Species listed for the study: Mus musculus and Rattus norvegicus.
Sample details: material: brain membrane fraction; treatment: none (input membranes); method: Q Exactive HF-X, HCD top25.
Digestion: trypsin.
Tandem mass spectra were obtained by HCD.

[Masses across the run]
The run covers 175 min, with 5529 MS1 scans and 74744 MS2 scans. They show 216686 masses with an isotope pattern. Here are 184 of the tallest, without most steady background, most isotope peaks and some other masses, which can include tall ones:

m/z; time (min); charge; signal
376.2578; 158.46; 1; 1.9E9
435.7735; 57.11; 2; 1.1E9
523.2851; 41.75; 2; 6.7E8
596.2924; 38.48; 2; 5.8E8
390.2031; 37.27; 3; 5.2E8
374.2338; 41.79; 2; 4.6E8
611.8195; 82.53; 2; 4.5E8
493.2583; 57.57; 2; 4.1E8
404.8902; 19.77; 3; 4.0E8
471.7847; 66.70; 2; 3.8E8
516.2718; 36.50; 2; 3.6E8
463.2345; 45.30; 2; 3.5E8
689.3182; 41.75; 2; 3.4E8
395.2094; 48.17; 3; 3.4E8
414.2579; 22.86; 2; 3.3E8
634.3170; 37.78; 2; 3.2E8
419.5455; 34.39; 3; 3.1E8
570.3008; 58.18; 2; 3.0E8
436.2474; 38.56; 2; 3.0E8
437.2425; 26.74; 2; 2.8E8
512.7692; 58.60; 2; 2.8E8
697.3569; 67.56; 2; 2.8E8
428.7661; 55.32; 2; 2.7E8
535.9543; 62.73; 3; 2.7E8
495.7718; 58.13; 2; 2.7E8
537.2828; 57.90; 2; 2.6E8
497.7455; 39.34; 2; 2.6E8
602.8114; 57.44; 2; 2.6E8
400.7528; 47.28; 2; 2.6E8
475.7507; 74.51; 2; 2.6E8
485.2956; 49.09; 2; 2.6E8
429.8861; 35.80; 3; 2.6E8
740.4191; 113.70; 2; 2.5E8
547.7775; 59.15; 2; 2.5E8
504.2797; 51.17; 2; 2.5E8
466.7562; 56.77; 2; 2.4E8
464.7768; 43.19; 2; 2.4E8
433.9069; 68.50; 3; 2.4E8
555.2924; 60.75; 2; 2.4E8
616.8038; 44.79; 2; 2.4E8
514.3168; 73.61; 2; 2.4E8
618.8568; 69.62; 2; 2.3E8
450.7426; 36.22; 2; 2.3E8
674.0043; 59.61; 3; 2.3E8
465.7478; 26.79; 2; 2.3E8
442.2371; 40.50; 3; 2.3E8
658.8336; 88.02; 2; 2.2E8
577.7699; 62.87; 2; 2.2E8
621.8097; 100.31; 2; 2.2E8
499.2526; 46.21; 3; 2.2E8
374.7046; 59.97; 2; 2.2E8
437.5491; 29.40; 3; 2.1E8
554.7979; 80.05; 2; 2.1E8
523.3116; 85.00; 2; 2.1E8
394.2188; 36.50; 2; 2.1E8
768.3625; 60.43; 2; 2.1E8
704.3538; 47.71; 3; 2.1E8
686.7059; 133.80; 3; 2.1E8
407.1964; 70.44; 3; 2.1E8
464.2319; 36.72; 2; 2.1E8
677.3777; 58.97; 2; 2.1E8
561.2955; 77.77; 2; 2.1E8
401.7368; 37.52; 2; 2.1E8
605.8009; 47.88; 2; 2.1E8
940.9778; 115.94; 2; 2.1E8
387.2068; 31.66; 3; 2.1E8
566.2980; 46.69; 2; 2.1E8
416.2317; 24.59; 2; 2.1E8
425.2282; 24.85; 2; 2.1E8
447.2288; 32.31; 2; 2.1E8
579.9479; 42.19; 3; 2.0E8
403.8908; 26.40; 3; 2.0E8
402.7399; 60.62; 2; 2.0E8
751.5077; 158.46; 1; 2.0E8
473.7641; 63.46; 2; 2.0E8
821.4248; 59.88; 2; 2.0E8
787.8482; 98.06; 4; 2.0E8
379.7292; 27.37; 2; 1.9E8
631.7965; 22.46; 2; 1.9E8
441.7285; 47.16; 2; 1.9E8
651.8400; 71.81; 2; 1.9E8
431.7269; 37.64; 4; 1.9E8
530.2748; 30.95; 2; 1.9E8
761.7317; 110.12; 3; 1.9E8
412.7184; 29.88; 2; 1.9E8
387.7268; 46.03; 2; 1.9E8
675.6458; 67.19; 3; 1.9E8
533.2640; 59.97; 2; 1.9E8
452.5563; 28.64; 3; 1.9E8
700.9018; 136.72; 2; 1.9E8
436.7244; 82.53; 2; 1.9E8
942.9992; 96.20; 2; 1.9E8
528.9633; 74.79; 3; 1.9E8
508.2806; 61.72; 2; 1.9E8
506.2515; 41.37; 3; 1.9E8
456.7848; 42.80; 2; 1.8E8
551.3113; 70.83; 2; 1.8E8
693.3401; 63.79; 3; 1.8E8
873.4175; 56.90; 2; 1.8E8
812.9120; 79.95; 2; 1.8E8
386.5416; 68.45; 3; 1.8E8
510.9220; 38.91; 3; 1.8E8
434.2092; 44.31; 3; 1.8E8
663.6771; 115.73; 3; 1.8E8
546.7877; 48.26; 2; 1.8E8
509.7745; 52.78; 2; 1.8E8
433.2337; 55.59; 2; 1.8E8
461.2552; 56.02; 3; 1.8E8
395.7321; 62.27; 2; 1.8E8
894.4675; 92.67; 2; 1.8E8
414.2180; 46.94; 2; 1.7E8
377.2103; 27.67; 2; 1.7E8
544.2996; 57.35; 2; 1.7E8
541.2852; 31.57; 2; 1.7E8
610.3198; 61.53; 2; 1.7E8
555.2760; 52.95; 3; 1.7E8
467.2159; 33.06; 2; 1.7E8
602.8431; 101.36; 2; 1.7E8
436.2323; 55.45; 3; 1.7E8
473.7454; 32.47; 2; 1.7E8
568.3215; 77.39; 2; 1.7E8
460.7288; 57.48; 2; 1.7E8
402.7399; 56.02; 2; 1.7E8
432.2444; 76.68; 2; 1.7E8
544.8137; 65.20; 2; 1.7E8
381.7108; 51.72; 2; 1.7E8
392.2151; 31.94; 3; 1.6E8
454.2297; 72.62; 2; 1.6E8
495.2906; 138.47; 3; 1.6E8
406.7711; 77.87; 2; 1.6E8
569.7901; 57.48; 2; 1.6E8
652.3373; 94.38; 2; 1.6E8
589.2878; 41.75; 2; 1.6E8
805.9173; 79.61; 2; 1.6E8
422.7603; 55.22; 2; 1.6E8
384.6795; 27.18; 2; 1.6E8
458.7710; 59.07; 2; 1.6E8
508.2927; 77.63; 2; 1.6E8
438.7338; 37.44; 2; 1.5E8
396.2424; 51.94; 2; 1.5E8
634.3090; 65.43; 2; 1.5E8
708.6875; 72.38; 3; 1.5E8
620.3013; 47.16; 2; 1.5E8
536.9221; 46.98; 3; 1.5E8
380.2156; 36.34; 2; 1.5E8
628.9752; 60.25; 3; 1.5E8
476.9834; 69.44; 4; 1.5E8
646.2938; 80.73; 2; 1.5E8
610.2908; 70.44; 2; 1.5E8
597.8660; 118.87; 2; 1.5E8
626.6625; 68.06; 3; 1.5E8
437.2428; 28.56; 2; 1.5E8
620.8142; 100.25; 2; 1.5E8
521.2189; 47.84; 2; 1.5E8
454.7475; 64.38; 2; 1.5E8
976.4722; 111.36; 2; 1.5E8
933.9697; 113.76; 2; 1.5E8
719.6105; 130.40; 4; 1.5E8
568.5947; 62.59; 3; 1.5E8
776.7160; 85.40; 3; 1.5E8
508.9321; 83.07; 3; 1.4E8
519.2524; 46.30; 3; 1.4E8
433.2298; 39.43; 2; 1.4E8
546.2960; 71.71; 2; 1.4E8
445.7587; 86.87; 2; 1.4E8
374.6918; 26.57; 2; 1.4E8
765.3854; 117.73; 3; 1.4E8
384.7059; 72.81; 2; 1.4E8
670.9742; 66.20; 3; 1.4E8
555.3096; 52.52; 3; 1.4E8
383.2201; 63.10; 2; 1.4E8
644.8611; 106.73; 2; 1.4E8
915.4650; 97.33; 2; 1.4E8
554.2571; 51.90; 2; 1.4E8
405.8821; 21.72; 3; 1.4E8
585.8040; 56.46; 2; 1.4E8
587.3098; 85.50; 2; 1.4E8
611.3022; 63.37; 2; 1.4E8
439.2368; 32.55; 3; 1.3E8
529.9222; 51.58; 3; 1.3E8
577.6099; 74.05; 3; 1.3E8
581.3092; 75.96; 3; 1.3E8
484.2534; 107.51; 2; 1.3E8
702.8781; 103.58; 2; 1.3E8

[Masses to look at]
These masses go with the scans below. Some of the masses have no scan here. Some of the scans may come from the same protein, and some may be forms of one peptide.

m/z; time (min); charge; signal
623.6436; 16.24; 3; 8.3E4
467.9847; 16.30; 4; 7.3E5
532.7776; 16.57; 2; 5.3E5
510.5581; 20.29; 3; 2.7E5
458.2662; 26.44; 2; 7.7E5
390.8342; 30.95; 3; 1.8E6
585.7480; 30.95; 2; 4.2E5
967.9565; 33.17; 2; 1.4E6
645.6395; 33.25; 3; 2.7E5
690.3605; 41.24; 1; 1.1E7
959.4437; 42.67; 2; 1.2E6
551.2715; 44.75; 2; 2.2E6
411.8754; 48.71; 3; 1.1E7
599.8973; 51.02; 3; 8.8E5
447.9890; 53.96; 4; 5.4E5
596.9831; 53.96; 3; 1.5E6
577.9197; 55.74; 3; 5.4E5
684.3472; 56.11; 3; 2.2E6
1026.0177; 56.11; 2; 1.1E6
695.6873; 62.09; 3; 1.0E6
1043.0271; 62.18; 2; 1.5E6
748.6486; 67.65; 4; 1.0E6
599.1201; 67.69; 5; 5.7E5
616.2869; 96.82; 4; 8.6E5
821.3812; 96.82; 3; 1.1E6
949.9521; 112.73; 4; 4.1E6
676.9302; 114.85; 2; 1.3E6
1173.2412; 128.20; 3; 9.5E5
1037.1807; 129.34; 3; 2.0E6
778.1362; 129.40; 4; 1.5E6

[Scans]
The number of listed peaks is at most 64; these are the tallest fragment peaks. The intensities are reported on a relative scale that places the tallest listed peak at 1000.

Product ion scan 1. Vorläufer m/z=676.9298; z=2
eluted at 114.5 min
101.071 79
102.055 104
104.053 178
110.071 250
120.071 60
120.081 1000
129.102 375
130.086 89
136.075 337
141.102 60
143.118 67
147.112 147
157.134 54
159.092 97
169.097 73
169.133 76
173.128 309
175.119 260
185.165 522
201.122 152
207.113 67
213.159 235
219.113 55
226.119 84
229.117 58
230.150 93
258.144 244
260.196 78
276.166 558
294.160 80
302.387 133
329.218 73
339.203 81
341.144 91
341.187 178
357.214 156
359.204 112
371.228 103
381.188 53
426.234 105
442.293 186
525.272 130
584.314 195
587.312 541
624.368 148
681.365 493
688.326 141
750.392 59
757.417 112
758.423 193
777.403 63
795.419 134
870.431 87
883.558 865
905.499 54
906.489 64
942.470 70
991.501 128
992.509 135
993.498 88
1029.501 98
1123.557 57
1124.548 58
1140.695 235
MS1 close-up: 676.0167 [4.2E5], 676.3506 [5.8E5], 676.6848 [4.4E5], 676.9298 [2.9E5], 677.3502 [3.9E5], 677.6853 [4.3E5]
Ion assignments: 147.112 -> y1, 260.196 -> y2, 883.558 -> y8, 1140.695 -> y11, 213.159 -> b2, 357.214 -> b4, 129.102 -> y1-18, 130.086 -> y1-17, 339.203 -> b4-18, 185.165 -> a2, 329.218 -> a4, 258.144 -> int SGI, 426.234 -> int PSLQ, 624.368 -> int PSLQVV, 101.071 -> immonium Q
Match: LVSGIPSLQVVLK, probability 0.90
Source protein: Voltage-dependent P/Q-type calcium channel subunit alpha-1A (Cacna1a, P97445) (or a close relative)
Looks chimeric with: KVGTYVEVDMFGLPVDTR (3+, m/z 676.02): 175.119 -> y1, 276.166 -> y2, 587.312 -> y5, 757.417 -> y7, 777.403 -> b7, 991.501 -> b9

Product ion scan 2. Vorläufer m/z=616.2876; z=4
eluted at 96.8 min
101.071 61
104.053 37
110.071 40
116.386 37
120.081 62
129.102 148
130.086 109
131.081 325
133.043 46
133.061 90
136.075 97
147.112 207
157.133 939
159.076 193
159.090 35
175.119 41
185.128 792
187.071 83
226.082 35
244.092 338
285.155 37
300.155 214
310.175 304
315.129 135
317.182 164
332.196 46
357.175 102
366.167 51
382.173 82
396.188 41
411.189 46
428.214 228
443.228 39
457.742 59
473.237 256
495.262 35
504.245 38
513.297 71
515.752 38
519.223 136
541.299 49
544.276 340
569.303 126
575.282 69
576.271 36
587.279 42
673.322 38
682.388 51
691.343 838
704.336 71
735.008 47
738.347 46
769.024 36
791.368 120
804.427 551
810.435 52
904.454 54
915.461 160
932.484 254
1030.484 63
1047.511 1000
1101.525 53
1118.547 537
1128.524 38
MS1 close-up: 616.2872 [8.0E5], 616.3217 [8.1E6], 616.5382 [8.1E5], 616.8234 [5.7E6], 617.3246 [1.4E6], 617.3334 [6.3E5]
Ion assignments: 147.112 -> y1, 519.223 -> y4, 704.336 -> y6, 791.368 -> y7, 396.188 -> y7^2, 904.454 -> y8, 587.279 -> y15^3, 735.008 -> y19^3, 159.076 -> b2, 129.102 -> y1-18, 130.086 -> y1-17, 131.081 -> a2, 104.053 -> immonium M, 110.071 -> immonium H, 133.043 -> immonium C(cam), 159.090 -> immonium W
Match: SATGEAWHNIMLSC(cam)LSGKPC(cam)DK, probability 0.90
Source protein: Voltage-dependent P/Q-type calcium channel subunit alpha-1A (Cacna1a, P97445)

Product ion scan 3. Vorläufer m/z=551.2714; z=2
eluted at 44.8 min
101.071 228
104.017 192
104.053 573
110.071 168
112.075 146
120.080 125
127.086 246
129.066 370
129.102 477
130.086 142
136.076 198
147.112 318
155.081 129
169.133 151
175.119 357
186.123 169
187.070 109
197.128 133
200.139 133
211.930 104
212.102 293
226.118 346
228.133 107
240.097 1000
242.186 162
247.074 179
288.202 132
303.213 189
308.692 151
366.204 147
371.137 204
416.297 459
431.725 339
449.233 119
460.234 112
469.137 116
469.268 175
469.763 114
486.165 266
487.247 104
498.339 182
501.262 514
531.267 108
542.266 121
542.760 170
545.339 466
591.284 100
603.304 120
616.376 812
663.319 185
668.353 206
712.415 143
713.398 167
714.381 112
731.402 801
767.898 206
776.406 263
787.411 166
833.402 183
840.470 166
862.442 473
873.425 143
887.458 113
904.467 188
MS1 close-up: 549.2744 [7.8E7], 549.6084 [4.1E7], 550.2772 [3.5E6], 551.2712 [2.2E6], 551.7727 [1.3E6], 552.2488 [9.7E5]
Ion assignments: 147.112 -> y1, 303.213 -> y2, 416.297 -> y3, 545.339 -> y4, 616.376 -> y5, 308.692 -> y5^2, 731.402 -> y6, 366.204 -> y6^2, 862.442 -> y7, 431.725 -> y7^2, 240.097 -> b2, 371.137 -> b3, 486.165 -> b4, 129.102 -> y1-18, 130.086 -> y1-17, 713.398 -> y6-18, 714.381 -> y6-17, 469.137 -> b4-17, 212.102 -> a2, 542.266 -> precursor-18^2, 542.760 -> precursor-17^2, 187.070 -> int DA, 247.074 -> int MD, 101.071 -> immonium Q, 104.053 -> immonium M
Match: (pyro)-QQMDAELRK, probability 0.99
Source protein: Voltage-dependent P/Q-type calcium channel subunit alpha-1A (Cacna1a, P97445)

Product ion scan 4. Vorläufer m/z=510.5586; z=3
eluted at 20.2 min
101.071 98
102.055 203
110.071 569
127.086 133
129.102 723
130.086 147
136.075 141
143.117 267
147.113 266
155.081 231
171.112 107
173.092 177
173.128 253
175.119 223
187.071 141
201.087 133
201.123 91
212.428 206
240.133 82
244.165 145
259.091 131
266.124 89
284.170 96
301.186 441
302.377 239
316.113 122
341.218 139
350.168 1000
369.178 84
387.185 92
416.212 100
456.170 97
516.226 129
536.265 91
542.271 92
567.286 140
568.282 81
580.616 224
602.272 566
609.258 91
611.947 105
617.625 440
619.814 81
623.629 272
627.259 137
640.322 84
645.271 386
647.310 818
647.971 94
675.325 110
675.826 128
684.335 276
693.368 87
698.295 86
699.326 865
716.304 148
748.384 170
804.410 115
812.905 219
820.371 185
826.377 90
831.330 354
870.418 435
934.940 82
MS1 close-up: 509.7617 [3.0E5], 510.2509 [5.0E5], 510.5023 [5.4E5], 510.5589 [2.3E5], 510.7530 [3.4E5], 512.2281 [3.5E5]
Ion assignments: 147.113 -> y1, 244.165 -> y2, 301.186 -> y3, 416.212 -> y4, 602.272 -> y6, 699.326 -> y7, 350.168 -> y7^2, 387.185 -> b3, 516.226 -> b4, 645.271 -> b5, 716.304 -> b6, 831.330 -> b7, 129.102 -> y1-18, 130.086 -> y1-17, 240.133 -> b2-18, 369.178 -> b3-18, 627.259 -> b5-18, 698.295 -> b6-18, 316.113 -> int EAD, 456.170 -> int PGEDG, 102.055 -> immonium E
Match: KEEEEADPGEDGPK, probability 0.99
Source protein: Voltage-dependent P/Q-type calcium channel subunit alpha-1A (Cacna1a, P97445)

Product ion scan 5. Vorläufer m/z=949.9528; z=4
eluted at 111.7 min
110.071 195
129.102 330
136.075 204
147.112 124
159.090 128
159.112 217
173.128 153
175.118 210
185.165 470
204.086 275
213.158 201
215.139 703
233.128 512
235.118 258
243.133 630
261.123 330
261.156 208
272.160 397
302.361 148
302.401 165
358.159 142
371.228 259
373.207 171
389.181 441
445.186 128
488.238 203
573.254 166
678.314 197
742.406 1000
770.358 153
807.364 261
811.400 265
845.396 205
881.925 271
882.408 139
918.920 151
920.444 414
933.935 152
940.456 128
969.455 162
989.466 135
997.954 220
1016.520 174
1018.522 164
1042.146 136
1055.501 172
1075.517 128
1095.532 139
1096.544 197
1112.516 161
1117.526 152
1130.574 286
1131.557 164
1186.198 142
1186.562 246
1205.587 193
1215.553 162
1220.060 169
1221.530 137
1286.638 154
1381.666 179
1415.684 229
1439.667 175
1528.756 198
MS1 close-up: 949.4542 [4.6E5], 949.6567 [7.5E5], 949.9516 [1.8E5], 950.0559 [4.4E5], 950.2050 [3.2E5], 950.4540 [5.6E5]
Ion assignments: nothing assigned
Match: no reliable match

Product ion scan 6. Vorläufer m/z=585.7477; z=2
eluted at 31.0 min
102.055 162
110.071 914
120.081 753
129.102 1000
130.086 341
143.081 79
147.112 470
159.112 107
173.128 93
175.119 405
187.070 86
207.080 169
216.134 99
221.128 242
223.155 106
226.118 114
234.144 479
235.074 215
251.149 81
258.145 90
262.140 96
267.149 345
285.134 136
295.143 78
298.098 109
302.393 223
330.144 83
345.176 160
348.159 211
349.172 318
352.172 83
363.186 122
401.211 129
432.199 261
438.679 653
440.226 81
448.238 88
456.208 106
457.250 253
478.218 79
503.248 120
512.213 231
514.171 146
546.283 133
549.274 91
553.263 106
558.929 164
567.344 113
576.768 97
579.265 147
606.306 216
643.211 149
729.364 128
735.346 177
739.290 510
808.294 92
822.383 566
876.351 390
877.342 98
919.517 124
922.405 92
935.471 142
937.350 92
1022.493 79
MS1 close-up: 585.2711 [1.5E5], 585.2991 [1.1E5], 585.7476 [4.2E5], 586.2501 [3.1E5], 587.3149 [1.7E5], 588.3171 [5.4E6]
Ion assignments: 147.112 -> y1, 234.144 -> y2, 363.186 -> y3, 478.218 -> y4, 579.265 -> y5, 739.290 -> y6, 876.351 -> y7, 438.679 -> y7^2, 512.213 -> y8^2, 295.143 -> b2, 432.199 -> b3, 937.350 -> b7, 129.102 -> y1-18, 130.086 -> y1-17, 216.134 -> y2-18, 345.176 -> y3-18, 267.149 -> a2, 285.134 -> int FH, 298.098 -> int HC(cam), 514.171 -> int HC(cam)TD, 102.055 -> immonium E, 110.071 -> immonium H, 120.081 -> immonium F, 877.342 -> y7 iso1
Match: FFHC(cam)TDESK, probability 0.99
Source protein: Voltage-dependent P/Q-type calcium channel subunit alpha-1A (Cacna1a, P97445)
Looks chimeric with: M(ox)SISEGTVSDK (2+, m/z 585.27): 235.074 -> b2, 262.140 -> y2, 348.159 -> b3, 349.172 -> y3, 448.238 -> y4, 606.306 -> y6, 735.346 -> y7, 822.383 -> y8, 935.471 -> y9, 1022.493 -> y10

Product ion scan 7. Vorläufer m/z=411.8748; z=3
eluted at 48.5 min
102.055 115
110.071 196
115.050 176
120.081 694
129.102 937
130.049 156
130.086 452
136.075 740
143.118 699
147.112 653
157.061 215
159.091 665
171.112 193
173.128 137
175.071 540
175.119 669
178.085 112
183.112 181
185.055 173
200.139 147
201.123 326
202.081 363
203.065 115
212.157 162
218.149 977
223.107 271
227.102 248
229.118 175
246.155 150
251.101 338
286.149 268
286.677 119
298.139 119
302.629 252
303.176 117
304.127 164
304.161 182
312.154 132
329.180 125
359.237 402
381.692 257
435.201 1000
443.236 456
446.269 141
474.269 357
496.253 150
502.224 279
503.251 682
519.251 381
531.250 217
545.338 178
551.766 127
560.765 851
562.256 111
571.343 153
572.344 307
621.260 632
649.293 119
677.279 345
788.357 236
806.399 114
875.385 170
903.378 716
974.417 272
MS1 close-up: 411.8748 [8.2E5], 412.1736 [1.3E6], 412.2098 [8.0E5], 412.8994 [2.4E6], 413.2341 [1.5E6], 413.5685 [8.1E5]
Ion assignments: nothing assigned
Match: unknown

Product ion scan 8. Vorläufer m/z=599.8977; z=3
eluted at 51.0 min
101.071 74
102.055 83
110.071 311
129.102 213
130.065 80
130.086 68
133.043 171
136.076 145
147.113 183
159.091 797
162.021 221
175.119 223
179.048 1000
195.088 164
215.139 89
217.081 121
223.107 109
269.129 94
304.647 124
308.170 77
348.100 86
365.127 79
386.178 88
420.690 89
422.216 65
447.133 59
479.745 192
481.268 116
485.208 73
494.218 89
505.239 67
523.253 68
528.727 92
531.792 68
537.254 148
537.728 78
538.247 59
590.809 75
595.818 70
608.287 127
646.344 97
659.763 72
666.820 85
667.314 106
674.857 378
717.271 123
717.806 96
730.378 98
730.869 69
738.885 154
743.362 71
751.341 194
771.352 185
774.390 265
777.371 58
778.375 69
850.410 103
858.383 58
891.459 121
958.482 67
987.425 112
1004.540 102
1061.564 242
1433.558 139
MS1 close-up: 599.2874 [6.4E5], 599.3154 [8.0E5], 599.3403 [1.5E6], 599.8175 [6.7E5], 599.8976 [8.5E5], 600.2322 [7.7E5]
Ion assignments: 179.048 -> y1, 365.127 -> y2, 537.254 -> b5, 269.129 -> b5^2, 608.287 -> b6, 304.647 -> b6^2, 771.352 -> b7, 386.178 -> b7^2, 858.383 -> b8, 987.425 -> b9, 494.218 -> b9^2, 537.728 -> b10^2, 659.763 -> b12^2, 1433.558 -> b13, 717.271 -> b13^2, 420.690 -> b8-18^2, 485.208 -> b9-18^2, 528.727 -> b10-18^2, 743.362 -> a7, 217.081 -> int SE, 447.133 -> int SEDD, 102.055 -> immonium E, 110.071 -> immonium H, 133.043 -> immonium C(cam), 136.076 -> immonium Y, 159.091 -> immonium W
Match: RGAHDAYSESEDDWC(cam), probability 0.99
Source protein: Voltage-dependent P/Q-type calcium channel subunit alpha-1A (Cacna1a, P97445)

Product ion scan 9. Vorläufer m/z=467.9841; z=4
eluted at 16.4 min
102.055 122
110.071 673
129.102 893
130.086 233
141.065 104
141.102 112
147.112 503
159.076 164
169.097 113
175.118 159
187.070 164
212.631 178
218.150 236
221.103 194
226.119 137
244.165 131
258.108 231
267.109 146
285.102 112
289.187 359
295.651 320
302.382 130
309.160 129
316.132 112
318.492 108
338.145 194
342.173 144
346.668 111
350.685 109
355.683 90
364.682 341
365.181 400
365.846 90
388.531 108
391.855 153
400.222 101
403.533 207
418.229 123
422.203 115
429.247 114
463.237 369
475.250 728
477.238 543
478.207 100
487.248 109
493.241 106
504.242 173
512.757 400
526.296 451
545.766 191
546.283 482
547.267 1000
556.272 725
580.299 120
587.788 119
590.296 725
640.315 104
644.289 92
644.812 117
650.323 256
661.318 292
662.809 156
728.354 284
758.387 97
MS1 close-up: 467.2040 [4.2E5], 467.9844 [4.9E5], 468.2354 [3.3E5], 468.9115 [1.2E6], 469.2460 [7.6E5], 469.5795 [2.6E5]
Ion assignments: 147.112 -> y1, 422.203 -> y3, 493.241 -> y4, 590.296 -> y5, 295.651 -> y5^2, 758.387 -> y7, 267.109 -> b2, 338.145 -> b3, 728.354 -> b6, 364.682 -> b6^2, 477.238 -> b8^2, 318.492 -> b8^3, 512.757 -> b9^2, 342.173 -> b9^3, 556.272 -> b10^2, 403.533 -> b11^3, 640.315 -> b12^2, 129.102 -> y1-18, 130.086 -> y1-17, 429.247 -> y4-64, 526.296 -> y5-64, 504.242 -> b9-17^2, 547.267 -> b10-18^2, 141.065 -> int AS-18, 141.102 -> int PA-28, 159.076 -> int AS, 169.097 -> int PA, 226.119 -> int PQ, 316.132 -> int PAM(ox), 102.055 -> immonium E, 110.071 -> immonium H
Match: HEARPHPQASPAPAM(ox)QK, probability 0.99
Source protein: Protein bassoon (Bsn, O88737)

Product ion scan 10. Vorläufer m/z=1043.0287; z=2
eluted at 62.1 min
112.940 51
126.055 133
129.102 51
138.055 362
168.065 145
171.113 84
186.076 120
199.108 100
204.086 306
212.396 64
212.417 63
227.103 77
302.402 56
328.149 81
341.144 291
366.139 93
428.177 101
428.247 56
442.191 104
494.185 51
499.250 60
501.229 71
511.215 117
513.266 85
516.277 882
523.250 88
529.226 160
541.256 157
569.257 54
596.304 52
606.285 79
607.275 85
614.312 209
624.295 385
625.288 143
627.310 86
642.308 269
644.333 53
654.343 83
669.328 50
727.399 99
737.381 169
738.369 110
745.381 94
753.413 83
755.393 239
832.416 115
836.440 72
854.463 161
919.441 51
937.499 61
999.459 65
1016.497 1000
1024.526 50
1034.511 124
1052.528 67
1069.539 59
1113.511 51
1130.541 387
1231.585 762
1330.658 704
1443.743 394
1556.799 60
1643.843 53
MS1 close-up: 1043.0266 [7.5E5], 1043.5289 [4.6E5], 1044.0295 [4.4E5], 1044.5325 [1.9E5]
Ion assignments: 516.277 -> y5, 644.333 -> y6, 745.381 -> y7, 832.416 -> y8, 919.441 -> y9, 1016.497 -> y10, 1130.541 -> y11, 1231.585 -> y12, 1330.658 -> y13, 1443.743 -> y14, 1643.843 -> y16, 199.108 -> b2, 328.149 -> b3, 442.191 -> b4, 529.226 -> b5, 642.308 -> b6, 755.393 -> b7, 854.463 -> b8, 1069.539 -> b10, 129.102 -> y1-18, 499.250 -> y5-17, 627.310 -> y6-17, 999.459 -> y10-17, 1113.511 -> y11-17, 511.215 -> b5-18, 624.295 -> b6-18, 625.288 -> b6-17, 737.381 -> b7-18, 738.369 -> b7-17, 836.440 -> b8-18, 937.499 -> b9-18, 1052.528 -> b10-17, 171.113 -> a2, 501.229 -> a5, 614.312 -> a6, 727.399 -> a7, 1034.511 -> precursor-17^2, 227.103 -> int PE, 341.144 -> int PEN, 428.177 -> int PENS, 428.247 -> int NSLI, 541.256 -> int PENSL, 654.343 -> int PENSLI
Match: TPENSLIVTNPSSTQPNSAK, probability 0.99
Source protein: Voltage-dependent P/Q-type calcium channel subunit alpha-1A (Cacna1a, P97445)

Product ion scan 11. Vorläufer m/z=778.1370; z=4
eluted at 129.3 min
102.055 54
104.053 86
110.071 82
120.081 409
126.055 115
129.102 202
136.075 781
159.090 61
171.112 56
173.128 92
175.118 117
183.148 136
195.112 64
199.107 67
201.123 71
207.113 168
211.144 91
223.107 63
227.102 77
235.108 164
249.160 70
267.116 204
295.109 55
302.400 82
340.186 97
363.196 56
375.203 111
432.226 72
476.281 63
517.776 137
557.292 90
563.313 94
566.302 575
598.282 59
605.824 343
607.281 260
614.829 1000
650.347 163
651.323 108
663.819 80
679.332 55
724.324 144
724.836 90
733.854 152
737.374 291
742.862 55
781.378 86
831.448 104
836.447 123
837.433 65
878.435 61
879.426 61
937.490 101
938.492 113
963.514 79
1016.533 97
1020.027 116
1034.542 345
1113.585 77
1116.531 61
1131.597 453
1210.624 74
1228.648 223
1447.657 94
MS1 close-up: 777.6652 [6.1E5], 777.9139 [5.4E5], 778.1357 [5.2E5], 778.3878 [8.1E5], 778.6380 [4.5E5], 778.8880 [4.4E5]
Ion assignments: 175.118 -> y1, 363.196 -> y3, 476.281 -> y4, 563.313 -> y5, 650.347 -> y6, 737.374 -> y7, 836.447 -> y8, 937.490 -> y9, 1034.542 -> y10, 517.776 -> y10^2, 1131.597 -> y11, 566.302 -> y11^2, 1228.648 -> y12, 614.829 -> y12^2, 235.108 -> b2, 1447.657 -> b13, 724.324 -> b13^2, 1016.533 -> y10-18, 1113.585 -> y11-18, 557.292 -> y11-18^2, 1210.624 -> y12-18, 605.824 -> y12-18^2, 207.113 -> a2, 171.112 -> int PT-28, 173.128 -> int TV-28, 183.148 -> int PI-28, 195.112 -> int PP, 199.107 -> int PT, 201.123 -> int TV, 211.144 -> int PI, 340.186 -> int PIE, 102.055 -> immonium E, 120.081 -> immonium F, 136.075 -> immonium Y, 724.836 -> b13^2 iso1, 938.492 -> y9 iso1
Match: FSPIEEAKDVESDLASYPPPTVSSSLTSR, probability 0.99
Source protein: Protein bassoon (Bsn, O88737)

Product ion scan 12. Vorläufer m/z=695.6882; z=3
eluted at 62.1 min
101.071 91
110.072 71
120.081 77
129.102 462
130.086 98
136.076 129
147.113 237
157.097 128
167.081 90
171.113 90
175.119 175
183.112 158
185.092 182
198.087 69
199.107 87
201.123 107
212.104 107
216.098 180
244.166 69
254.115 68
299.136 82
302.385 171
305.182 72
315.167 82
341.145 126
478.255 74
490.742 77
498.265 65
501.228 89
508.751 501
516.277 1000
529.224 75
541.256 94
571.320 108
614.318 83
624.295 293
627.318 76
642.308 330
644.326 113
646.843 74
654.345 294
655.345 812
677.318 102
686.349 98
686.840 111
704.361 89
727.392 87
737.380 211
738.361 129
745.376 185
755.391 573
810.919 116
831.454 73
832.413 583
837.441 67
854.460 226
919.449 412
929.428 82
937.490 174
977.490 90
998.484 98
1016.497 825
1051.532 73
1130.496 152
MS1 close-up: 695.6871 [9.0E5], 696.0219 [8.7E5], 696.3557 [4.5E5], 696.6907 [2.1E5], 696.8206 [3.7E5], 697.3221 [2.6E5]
Same neutral mass as scan 10, in a different charge state and at about the same time. Recurring here: scan 10's b6, b7, b8, y5, y7, y8, y9 and y10.
Ion assignments: 147.113 -> y1, 305.182 -> y3, 516.277 -> y5, 745.376 -> y7, 832.413 -> y8, 919.449 -> y9, 1016.497 -> y10, 508.751 -> y10^2, 199.107 -> b2, 529.224 -> b5, 642.308 -> b6, 755.391 -> b7, 854.460 -> b8, 129.102 -> y1-18, 130.086 -> y1-17, 201.123 -> y2-17, 498.265 -> y5-18, 998.484 -> y10-18, 624.295 -> b6-18, 737.380 -> b7-18, 738.361 -> b7-17, 837.441 -> b8-17, 937.490 -> b9-18, 1051.532 -> b10-18, 171.113 -> a2, 501.228 -> a5, 614.318 -> a6, 727.392 -> a7, 157.097 -> int PS-28, 167.081 -> int PS-18, 185.092 -> int PS, 198.087 -> int TN-18, 212.104 -> int NP, 216.098 -> int TN, 299.136 -> int NPS, 315.167 -> int NSL, 341.145 -> int PEN, 541.256 -> int PENSL, 654.345 -> int PENSLI, 101.071 -> immonium Q
Match: TPENSLIVTNPSSTQPNSAK, probability 0.99
Source protein: Voltage-dependent P/Q-type calcium channel subunit alpha-1A (Cacna1a, P97445)

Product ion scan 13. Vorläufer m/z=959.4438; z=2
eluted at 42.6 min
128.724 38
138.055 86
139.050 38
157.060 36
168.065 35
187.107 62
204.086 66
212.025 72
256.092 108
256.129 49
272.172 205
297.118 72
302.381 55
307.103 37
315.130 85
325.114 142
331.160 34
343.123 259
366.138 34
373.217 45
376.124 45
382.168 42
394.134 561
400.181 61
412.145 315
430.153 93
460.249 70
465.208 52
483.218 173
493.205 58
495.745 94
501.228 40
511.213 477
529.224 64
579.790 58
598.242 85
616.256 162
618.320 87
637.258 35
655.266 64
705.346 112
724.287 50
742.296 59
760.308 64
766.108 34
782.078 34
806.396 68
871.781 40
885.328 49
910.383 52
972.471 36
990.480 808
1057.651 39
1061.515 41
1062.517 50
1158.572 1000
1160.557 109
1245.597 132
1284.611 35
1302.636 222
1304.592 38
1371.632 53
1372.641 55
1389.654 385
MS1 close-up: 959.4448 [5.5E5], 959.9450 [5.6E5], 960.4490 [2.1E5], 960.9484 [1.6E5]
Ion assignments: 272.172 -> y2, 373.217 -> y3, 460.249 -> y4, 618.320 -> y6, 705.346 -> y7, 806.396 -> y8, 990.480 -> y10, 495.745 -> y10^2, 1061.515 -> y11, 1158.572 -> y12, 579.790 -> y12^2, 1245.597 -> y13, 1302.636 -> y14, 1389.654 -> y15, 256.092 -> b3, 343.123 -> b4, 430.153 -> b5, 529.224 -> b6, 616.256 -> b7, 760.308 -> b9, 972.471 -> y10-18, 1284.611 -> y14-18, 1371.632 -> y15-18, 1372.641 -> y15-17, 325.114 -> b4-18, 412.145 -> b5-18, 511.213 -> b6-18, 598.242 -> b7-18, 655.266 -> b8-18, 742.296 -> b9-18, 910.383 -> b11-18, 315.130 -> a4, 501.228 -> a6, 187.107 -> int SV, 256.129 -> int SPA, 331.160 -> int SVSG, 1062.517 -> y11 iso1
Match: (pyro)-QGSSSVSGSPAPSTSGTSTPR, probability 0.99
Source protein: Voltage-dependent P/Q-type calcium channel subunit alpha-1A (Cacna1a, P97445)

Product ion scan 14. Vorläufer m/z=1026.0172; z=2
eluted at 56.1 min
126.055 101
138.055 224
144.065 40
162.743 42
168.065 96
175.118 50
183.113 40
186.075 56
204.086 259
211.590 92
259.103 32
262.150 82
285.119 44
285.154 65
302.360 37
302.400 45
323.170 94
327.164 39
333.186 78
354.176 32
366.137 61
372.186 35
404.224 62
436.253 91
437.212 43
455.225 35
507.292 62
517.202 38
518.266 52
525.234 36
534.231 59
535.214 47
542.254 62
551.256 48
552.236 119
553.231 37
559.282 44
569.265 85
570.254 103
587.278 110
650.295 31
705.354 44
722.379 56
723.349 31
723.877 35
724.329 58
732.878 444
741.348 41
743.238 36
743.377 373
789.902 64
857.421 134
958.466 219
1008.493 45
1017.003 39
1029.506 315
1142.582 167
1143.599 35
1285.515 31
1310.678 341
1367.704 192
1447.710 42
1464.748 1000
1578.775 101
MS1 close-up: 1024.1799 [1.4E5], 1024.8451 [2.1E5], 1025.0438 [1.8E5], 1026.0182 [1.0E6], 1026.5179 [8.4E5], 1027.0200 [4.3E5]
Ion assignments: 175.118 -> y1, 262.150 -> y2, 333.186 -> y3, 404.224 -> y4, 518.266 -> y5, 743.377 -> y7, 857.421 -> y8, 958.466 -> y9, 1029.506 -> y10, 1142.582 -> y11, 1310.678 -> y13, 1367.704 -> y14, 1464.748 -> y15, 732.878 -> y15^2, 789.902 -> y16^2, 285.154 -> b3, 372.186 -> b4, 587.278 -> b6, 741.348 -> b8, 1447.710 -> y15-17, 723.877 -> y15-18^2, 354.176 -> b4-18, 455.225 -> b5-18, 569.265 -> b6-18, 570.254 -> b6-17, 724.329 -> b8-17, 559.282 -> a6, 1017.003 -> precursor-18^2, 259.103 -> int GNS, 323.170 -> int PGPA, 436.253 -> int PGPAL, 507.292 -> int PGPALA, 1143.599 -> y11 iso1
Match: IGNSTNPGPALATNPQNAASR, probability 0.99
Source protein: Voltage-dependent P/Q-type calcium channel subunit alpha-1A (Cacna1a, P97445)

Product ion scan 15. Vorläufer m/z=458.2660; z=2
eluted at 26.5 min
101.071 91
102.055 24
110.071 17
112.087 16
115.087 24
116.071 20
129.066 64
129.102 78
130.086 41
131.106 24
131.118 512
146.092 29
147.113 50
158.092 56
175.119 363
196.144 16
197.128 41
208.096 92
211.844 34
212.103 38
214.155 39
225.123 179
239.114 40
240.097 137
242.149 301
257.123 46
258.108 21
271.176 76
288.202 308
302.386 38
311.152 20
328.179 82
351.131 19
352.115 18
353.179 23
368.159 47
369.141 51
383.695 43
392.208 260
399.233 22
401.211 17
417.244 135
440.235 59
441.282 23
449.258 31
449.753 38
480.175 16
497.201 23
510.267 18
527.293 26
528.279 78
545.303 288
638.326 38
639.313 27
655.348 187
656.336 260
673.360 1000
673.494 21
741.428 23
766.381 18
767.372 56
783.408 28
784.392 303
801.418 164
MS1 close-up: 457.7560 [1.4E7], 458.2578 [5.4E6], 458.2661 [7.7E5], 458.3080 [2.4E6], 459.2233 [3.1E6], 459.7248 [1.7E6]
Ion assignments: nothing assigned
Match: unknown

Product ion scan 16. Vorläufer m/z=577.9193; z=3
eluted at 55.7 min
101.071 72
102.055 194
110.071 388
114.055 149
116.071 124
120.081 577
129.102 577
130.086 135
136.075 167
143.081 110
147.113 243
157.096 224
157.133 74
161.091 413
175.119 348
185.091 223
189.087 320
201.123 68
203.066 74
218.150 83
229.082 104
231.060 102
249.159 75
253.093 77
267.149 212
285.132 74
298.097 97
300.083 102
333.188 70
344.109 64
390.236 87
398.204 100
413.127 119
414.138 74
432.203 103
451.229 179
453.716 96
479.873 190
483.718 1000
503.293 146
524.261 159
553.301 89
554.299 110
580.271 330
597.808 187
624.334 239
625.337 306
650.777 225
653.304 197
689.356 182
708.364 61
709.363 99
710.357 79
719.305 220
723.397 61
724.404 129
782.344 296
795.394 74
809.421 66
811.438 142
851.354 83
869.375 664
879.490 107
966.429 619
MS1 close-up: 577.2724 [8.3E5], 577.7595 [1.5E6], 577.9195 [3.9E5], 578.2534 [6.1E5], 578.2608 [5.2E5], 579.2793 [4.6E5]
Relative to scan 6, the neutral mass is about 561.26 Da heavier. Shared peaks include scan 6's b3. Shifted by that mass, divided by the ion's charge: that scan's y1 to 708.364 (y5 here), y2 to 795.394 (y6 here), y7^2 to 719.305 (y11^2 here).
Ion assignments: 175.119 -> y1, 451.229 -> y3, 580.271 -> y4, 708.364 -> y5, 795.394 -> y6, 398.204 -> y6^2, 650.777 -> y10^2, 719.305 -> y11^2, 479.873 -> y11^3, 432.203 -> b3, 453.716 -> y7-18^2, 267.149 -> a2, 102.055 -> immonium E, 110.071 -> immonium H, 120.081 -> immonium F
Match: FFHC(cam)TDESKEFER, probability 0.99
Source protein: Voltage-dependent P/Q-type calcium channel subunit alpha-1A (Cacna1a, P97445)

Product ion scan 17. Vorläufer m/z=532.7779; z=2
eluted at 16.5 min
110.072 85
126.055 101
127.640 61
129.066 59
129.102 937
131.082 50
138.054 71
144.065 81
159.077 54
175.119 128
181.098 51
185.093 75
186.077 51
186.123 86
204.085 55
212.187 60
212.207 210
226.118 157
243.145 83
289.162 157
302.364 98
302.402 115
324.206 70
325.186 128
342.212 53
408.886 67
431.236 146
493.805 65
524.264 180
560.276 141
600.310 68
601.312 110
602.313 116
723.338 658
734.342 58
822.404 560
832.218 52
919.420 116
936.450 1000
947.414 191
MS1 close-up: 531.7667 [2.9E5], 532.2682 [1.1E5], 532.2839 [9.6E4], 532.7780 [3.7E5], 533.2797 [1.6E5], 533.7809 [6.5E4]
Ion assignments: 175.119 -> y1, 431.236 -> y3, 560.276 -> y4, 723.338 -> y5, 822.404 -> y6, 936.450 -> y7, 243.145 -> b2, 342.212 -> b3, 919.420 -> y7-17, 226.118 -> b2-17, 324.206 -> b3-18, 325.186 -> b3-17, 524.264 -> precursor-17^2
Match: KNVYEQQR, probability 0.99
Source protein: Protein bassoon (Bsn, O88737)

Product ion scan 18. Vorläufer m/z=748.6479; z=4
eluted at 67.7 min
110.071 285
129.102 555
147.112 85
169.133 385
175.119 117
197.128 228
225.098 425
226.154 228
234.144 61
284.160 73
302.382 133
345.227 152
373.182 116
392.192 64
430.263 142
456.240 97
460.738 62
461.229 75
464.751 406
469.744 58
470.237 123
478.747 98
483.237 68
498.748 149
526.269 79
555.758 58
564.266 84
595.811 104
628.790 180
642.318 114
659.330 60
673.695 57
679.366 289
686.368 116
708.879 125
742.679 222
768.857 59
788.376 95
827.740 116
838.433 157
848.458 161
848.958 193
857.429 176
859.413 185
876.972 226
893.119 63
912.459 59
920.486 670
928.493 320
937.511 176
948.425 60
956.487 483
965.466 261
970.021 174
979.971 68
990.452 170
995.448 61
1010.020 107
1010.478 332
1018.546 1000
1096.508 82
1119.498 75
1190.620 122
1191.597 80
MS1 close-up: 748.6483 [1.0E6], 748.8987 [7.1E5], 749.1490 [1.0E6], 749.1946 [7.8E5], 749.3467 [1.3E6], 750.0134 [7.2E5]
Ion assignments: 175.119 -> y1, 345.227 -> y3, 686.368 -> y12^2, 848.458 -> y15^2, 876.972 -> y16^2, 920.486 -> y17^2, 970.021 -> y18^2, 1018.546 -> y19^2, 679.366 -> y19^3, 857.429 -> b8, 956.487 -> b9, 478.747 -> b9^2, 392.192 -> b7-17^2, 469.744 -> b9-18^2, 470.237 -> b9-17^2, 928.493 -> a9, 284.160 -> int PVS, 848.958 -> y15^2 iso1
Match: RKENQGSGVPVSGPNLSTTRPIQQDLGR, probability 0.90
Source protein: Voltage-dependent P/Q-type calcium channel subunit alpha-1A (Cacna1a, P97445)
Looks chimeric with: KAVSMHEVNMEMAENDPVSK (3+, m/z 749.35): 147.112 -> y1, 234.144 -> y2, 430.263 -> y4, 659.330 -> y6, 788.376 -> y7, 859.413 -> y8, 990.452 -> y9, 1119.498 -> y10

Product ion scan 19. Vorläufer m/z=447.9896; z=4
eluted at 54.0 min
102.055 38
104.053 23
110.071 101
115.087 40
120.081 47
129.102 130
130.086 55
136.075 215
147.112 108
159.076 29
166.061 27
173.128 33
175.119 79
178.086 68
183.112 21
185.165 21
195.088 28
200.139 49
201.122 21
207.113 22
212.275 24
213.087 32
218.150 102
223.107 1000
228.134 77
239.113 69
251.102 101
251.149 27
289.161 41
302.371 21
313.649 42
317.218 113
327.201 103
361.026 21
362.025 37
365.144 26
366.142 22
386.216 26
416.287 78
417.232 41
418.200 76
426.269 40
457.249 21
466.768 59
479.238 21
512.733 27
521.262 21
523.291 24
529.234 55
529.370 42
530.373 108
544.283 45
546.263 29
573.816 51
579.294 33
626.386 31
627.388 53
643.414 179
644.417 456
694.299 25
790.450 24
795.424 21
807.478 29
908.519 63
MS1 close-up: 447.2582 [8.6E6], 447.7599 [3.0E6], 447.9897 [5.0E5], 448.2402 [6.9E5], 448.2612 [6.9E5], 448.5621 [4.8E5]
Ion assignments: 175.119 -> y1, 289.161 -> y2, 418.200 -> y3, 546.263 -> y4, 239.113 -> b2, 417.232 -> b7^2, 466.768 -> b8^2, 573.816 -> b10^2, 529.234 -> y4-17, 313.649 -> y5-17^2, 102.055 -> immonium E, 110.071 -> immonium H
Match: THLDRPLVVDPQENR, probability 0.90
Source protein: Voltage-dependent P/Q-type calcium channel subunit alpha-1A (Cacna1a, P97445)

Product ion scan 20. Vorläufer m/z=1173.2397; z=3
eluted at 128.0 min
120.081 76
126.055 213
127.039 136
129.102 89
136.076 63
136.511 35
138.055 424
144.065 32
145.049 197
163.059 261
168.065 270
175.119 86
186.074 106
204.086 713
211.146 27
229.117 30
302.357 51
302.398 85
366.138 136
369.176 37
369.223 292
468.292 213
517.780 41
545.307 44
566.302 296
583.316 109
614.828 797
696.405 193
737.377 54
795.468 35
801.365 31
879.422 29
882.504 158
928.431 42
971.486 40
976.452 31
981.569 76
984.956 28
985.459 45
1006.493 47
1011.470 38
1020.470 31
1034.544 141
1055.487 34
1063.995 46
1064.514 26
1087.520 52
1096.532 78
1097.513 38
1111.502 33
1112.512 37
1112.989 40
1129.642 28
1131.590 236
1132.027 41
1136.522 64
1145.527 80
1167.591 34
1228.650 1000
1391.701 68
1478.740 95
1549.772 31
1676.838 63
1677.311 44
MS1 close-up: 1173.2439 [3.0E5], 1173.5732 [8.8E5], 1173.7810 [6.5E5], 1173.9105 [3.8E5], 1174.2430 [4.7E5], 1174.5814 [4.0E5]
Relative to scan 11, this peptide measures about 408.18 Da heavier. Shared peaks include scan 11's y1, y7, y10, y10^2, y11, y11^2, y12 and y12^2.
Ion assignments: 175.119 -> y1, 737.377 -> y7, 1034.544 -> y10, 517.780 -> y10^2, 1131.590 -> y11, 566.302 -> y11^2, 1228.650 -> y12, 614.828 -> y12^2, 1391.701 -> y13, 1478.740 -> y14, 1549.772 -> y15, 1111.502 -> b9, 984.956 -> b17^2, 1020.470 -> b18^2, 1063.995 -> b19^2, 1145.527 -> b20^2, 545.307 -> b5-98, 879.422 -> b16-98^2, 976.452 -> b17-17^2, 971.486 -> b18-98^2, 1011.470 -> b18-18^2, 1055.487 -> b19-17^2, 1096.532 -> b20-98^2, 1136.522 -> b20-18^2, 211.146 -> int PI, 229.117 -> int VE, 120.081 -> immonium F, 136.076 -> immonium Y, 985.459 -> b17^2 iso1, 1064.514 -> b19^2 iso1, 1112.512 -> b9 iso1
Match: ISKFS(ph)PIEEAKDVESDLASYPPPTVSSSLTSR, probability 0.75; else IS(ph)KFSPIEEAKDVESDLASYPPPTVSSSLTSR, probability 0.10
Source protein: Protein bassoon (Bsn, O88737)

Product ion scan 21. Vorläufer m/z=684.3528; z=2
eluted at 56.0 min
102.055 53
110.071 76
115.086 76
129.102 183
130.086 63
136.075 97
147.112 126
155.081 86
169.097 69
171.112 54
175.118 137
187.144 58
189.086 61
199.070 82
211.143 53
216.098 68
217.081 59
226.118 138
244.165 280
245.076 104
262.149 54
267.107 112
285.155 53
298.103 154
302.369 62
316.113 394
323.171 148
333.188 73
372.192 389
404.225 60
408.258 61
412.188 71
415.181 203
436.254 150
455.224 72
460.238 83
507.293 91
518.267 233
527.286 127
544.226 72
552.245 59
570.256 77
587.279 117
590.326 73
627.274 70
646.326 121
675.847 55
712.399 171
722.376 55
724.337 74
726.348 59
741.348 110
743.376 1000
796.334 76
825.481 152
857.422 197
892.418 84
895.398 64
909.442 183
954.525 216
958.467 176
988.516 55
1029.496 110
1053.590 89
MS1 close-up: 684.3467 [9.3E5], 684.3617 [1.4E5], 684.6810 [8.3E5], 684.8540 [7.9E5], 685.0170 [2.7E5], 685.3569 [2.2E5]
Against scan 14, this peptide measures about 683.33 Da lighter. The two peak together, so the shorter may have broken off the longer in the ion source. The peaks in common include scan 14's y2, y3, y4, y5, y7, y8, y9 and y10.
Ion assignments: 175.118 -> y1, 262.149 -> y2, 333.188 -> y3, 404.225 -> y4, 518.267 -> y5, 646.326 -> y6, 743.376 -> y7, 372.192 -> y7^2, 857.422 -> y8, 958.467 -> y9, 1029.496 -> y10, 155.081 -> b2, 226.118 -> b3, 722.376 -> b8, 726.348 -> y7-17, 675.847 -> precursor-17^2
Match: GPALATNPQNAASR, probability 0.99
Source protein: Voltage-dependent P/Q-type calcium channel subunit alpha-1A (Cacna1a, P97445)

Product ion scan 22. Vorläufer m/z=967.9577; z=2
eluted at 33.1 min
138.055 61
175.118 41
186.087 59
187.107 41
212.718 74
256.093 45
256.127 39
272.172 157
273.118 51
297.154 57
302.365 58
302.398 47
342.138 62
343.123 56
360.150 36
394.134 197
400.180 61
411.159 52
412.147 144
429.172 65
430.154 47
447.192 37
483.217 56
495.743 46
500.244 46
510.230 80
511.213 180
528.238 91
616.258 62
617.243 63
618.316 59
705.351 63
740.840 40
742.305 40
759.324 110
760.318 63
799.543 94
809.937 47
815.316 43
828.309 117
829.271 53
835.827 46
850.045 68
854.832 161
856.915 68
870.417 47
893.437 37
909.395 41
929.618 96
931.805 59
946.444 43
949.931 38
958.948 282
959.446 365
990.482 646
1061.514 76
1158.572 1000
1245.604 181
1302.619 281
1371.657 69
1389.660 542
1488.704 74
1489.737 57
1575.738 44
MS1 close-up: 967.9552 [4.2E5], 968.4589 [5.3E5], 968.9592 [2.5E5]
Against scan 13, the neutral mass is about 17.03 Da heavier. Recurring here: that scan's y7, y10, y10^2, y11, y12, y13, y14 and y15. Shifted by that mass: that scan's b3 to 273.118, b4 to 360.150.
Ion assignments: 175.118 -> y1, 272.172 -> y2, 618.316 -> y6, 705.351 -> y7, 893.437 -> y9, 990.482 -> y10, 495.743 -> y10^2, 1061.514 -> y11, 1158.572 -> y12, 1245.604 -> y13, 1302.619 -> y14, 1389.660 -> y15, 1488.704 -> y16, 1575.738 -> y17, 186.087 -> b2, 273.118 -> b3, 360.150 -> b4, 1371.657 -> y15-18, 256.093 -> b3-17, 342.138 -> b4-18, 343.123 -> b4-17, 429.172 -> b5-18, 430.154 -> b5-17, 528.238 -> b6-18, 616.258 -> b7-17, 759.324 -> b9-18, 760.318 -> b9-17, 958.948 -> precursor-18^2, 959.446 -> precursor-17^2, 187.107 -> int SV, 256.127 -> int SPA
Match: QGSSSVSGSPAPSTSGTSTPR, probability 0.99
Source protein: Voltage-dependent P/Q-type calcium channel subunit alpha-1A (Cacna1a, P97445)

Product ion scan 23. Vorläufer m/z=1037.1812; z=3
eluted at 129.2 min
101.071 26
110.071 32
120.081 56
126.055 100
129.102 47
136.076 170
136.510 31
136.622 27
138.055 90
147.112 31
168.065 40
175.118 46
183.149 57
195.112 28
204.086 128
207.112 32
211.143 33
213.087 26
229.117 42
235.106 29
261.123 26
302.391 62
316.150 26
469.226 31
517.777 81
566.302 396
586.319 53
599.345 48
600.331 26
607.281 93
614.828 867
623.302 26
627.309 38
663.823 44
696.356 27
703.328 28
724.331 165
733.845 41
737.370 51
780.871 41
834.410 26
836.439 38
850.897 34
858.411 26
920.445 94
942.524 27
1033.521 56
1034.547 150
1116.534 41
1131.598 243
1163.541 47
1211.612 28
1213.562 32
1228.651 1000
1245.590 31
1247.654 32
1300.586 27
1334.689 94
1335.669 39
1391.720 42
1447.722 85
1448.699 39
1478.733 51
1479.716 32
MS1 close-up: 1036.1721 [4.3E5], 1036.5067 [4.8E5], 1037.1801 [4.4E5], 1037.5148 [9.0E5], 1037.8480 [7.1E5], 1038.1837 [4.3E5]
Same neutral mass as scan 11, at another charge and at about the same time. Shared peaks include scan 11's y7, y8, y10, y10^2, y11, y11^2, y12 and y12^2.
Ion assignments: 175.118 -> y1, 737.370 -> y7, 836.439 -> y8, 1034.547 -> y10, 517.777 -> y10^2, 1131.598 -> y11, 566.302 -> y11^2, 1228.651 -> y12, 614.828 -> y12^2, 1391.720 -> y13, 696.356 -> y13^2, 1478.733 -> y14, 235.106 -> b2, 703.328 -> b6, 1245.590 -> b11, 623.302 -> b11^2, 724.331 -> b13^2, 780.871 -> b14^2, 1211.612 -> y12-17, 850.897 -> b16-18^2, 207.112 -> a2, 183.149 -> int PI-28, 195.112 -> int PP, 211.143 -> int PI, 229.117 -> int VE, 261.123 -> int YP, 316.150 -> int VES, 469.226 -> int PIEE, 120.081 -> immonium F, 136.076 -> immonium Y, 1479.716 -> y14 iso1
Match: FSPIEEAKDVESDLASYPPPTVSSSLTSR, probability 0.99
Source protein: Protein bassoon (Bsn, O88737)

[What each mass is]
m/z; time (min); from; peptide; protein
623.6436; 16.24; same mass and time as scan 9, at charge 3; HEARPHPQASPAPAM(ox)QK; Bsn
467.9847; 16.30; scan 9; HEARPHPQASPAPAM(ox)QK; Bsn
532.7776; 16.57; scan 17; KNVYEQQR; Bsn
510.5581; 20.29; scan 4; KEEEEADPGEDGPK; Cacna1a
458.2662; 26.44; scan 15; unknown; -
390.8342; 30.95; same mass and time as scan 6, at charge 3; FFHC(cam)TDESK; Cacna1a
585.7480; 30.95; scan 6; FFHC(cam)TDESK; Cacna1a
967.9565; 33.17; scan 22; QGSSSVSGSPAPSTSGTSTPR; Cacna1a
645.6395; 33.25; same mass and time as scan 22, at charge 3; QGSSSVSGSPAPSTSGTSTPR; Cacna1a
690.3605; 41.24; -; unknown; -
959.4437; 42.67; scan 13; (pyro)-QGSSSVSGSPAPSTSGTSTPR; Cacna1a
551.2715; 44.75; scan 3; (pyro)-QQMDAELRK; Cacna1a
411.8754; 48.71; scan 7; unknown; -
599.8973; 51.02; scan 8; RGAHDAYSESEDDWC(cam); Cacna1a
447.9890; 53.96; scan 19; THLDRPLVVDPQENR; Cacna1a
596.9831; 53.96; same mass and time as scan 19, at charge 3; THLDRPLVVDPQENR; Cacna1a
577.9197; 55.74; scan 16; FFHC(cam)TDESKEFER; Cacna1a
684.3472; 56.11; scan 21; GPALATNPQNAASR; Cacna1a
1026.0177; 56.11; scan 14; IGNSTNPGPALATNPQNAASR; Cacna1a
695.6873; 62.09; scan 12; TPENSLIVTNPSSTQPNSAK; Cacna1a
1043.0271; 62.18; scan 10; TPENSLIVTNPSSTQPNSAK; Cacna1a
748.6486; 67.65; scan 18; RKENQGSGVPVSGPNLSTTRPIQQDLGR; Cacna1a
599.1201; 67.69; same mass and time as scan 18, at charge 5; RKENQGSGVPVSGPNLSTTRPIQQDLGR; Cacna1a
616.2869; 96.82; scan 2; SATGEAWHNIMLSC(cam)LSGKPC(cam)DK; Cacna1a
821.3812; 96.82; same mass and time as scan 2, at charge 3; SATGEAWHNIMLSC(cam)LSGKPC(cam)DK; Cacna1a
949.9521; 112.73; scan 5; unknown; -
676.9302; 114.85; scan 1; LVSGIPSLQVVLK; Cacna1a (or a close relative)
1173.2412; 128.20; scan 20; ISKFS(ph)PIEEAKDVESDLASYPPPTVSSSLTSR (site uncertain); Bsn
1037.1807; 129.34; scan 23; FSPIEEAKDVESDLASYPPPTVSSSLTSR; Bsn
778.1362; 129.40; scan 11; FSPIEEAKDVESDLASYPPPTVSSSLTSR; Bsn

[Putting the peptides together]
- Scans 1, 2, 3, 4, 6, 8, 10, 12, 13, 14, 16, 18, 19, 21 and 22: 13 peptides of Voltage-dependent P/Q-type calcium channel subunit alpha-1A (Cacna1a, P97445). These scans cover residues 207-219, 818-832, 987-1014, 1055-1075, 1092-1111, 1154-1167, 1354-1366, 1703-1724, 1868-1876, 2212-2232 and 2354-2368 of its 2368 residues. 1 of the peptides could also come from a close relative.
- Scans 9, 11, 17, 20 and 23: 4 peptides of Protein bassoon (Bsn, O88737). These scans cover residues 3378-3409, 3423-3430 and 3686-3702 of its 3942 residues.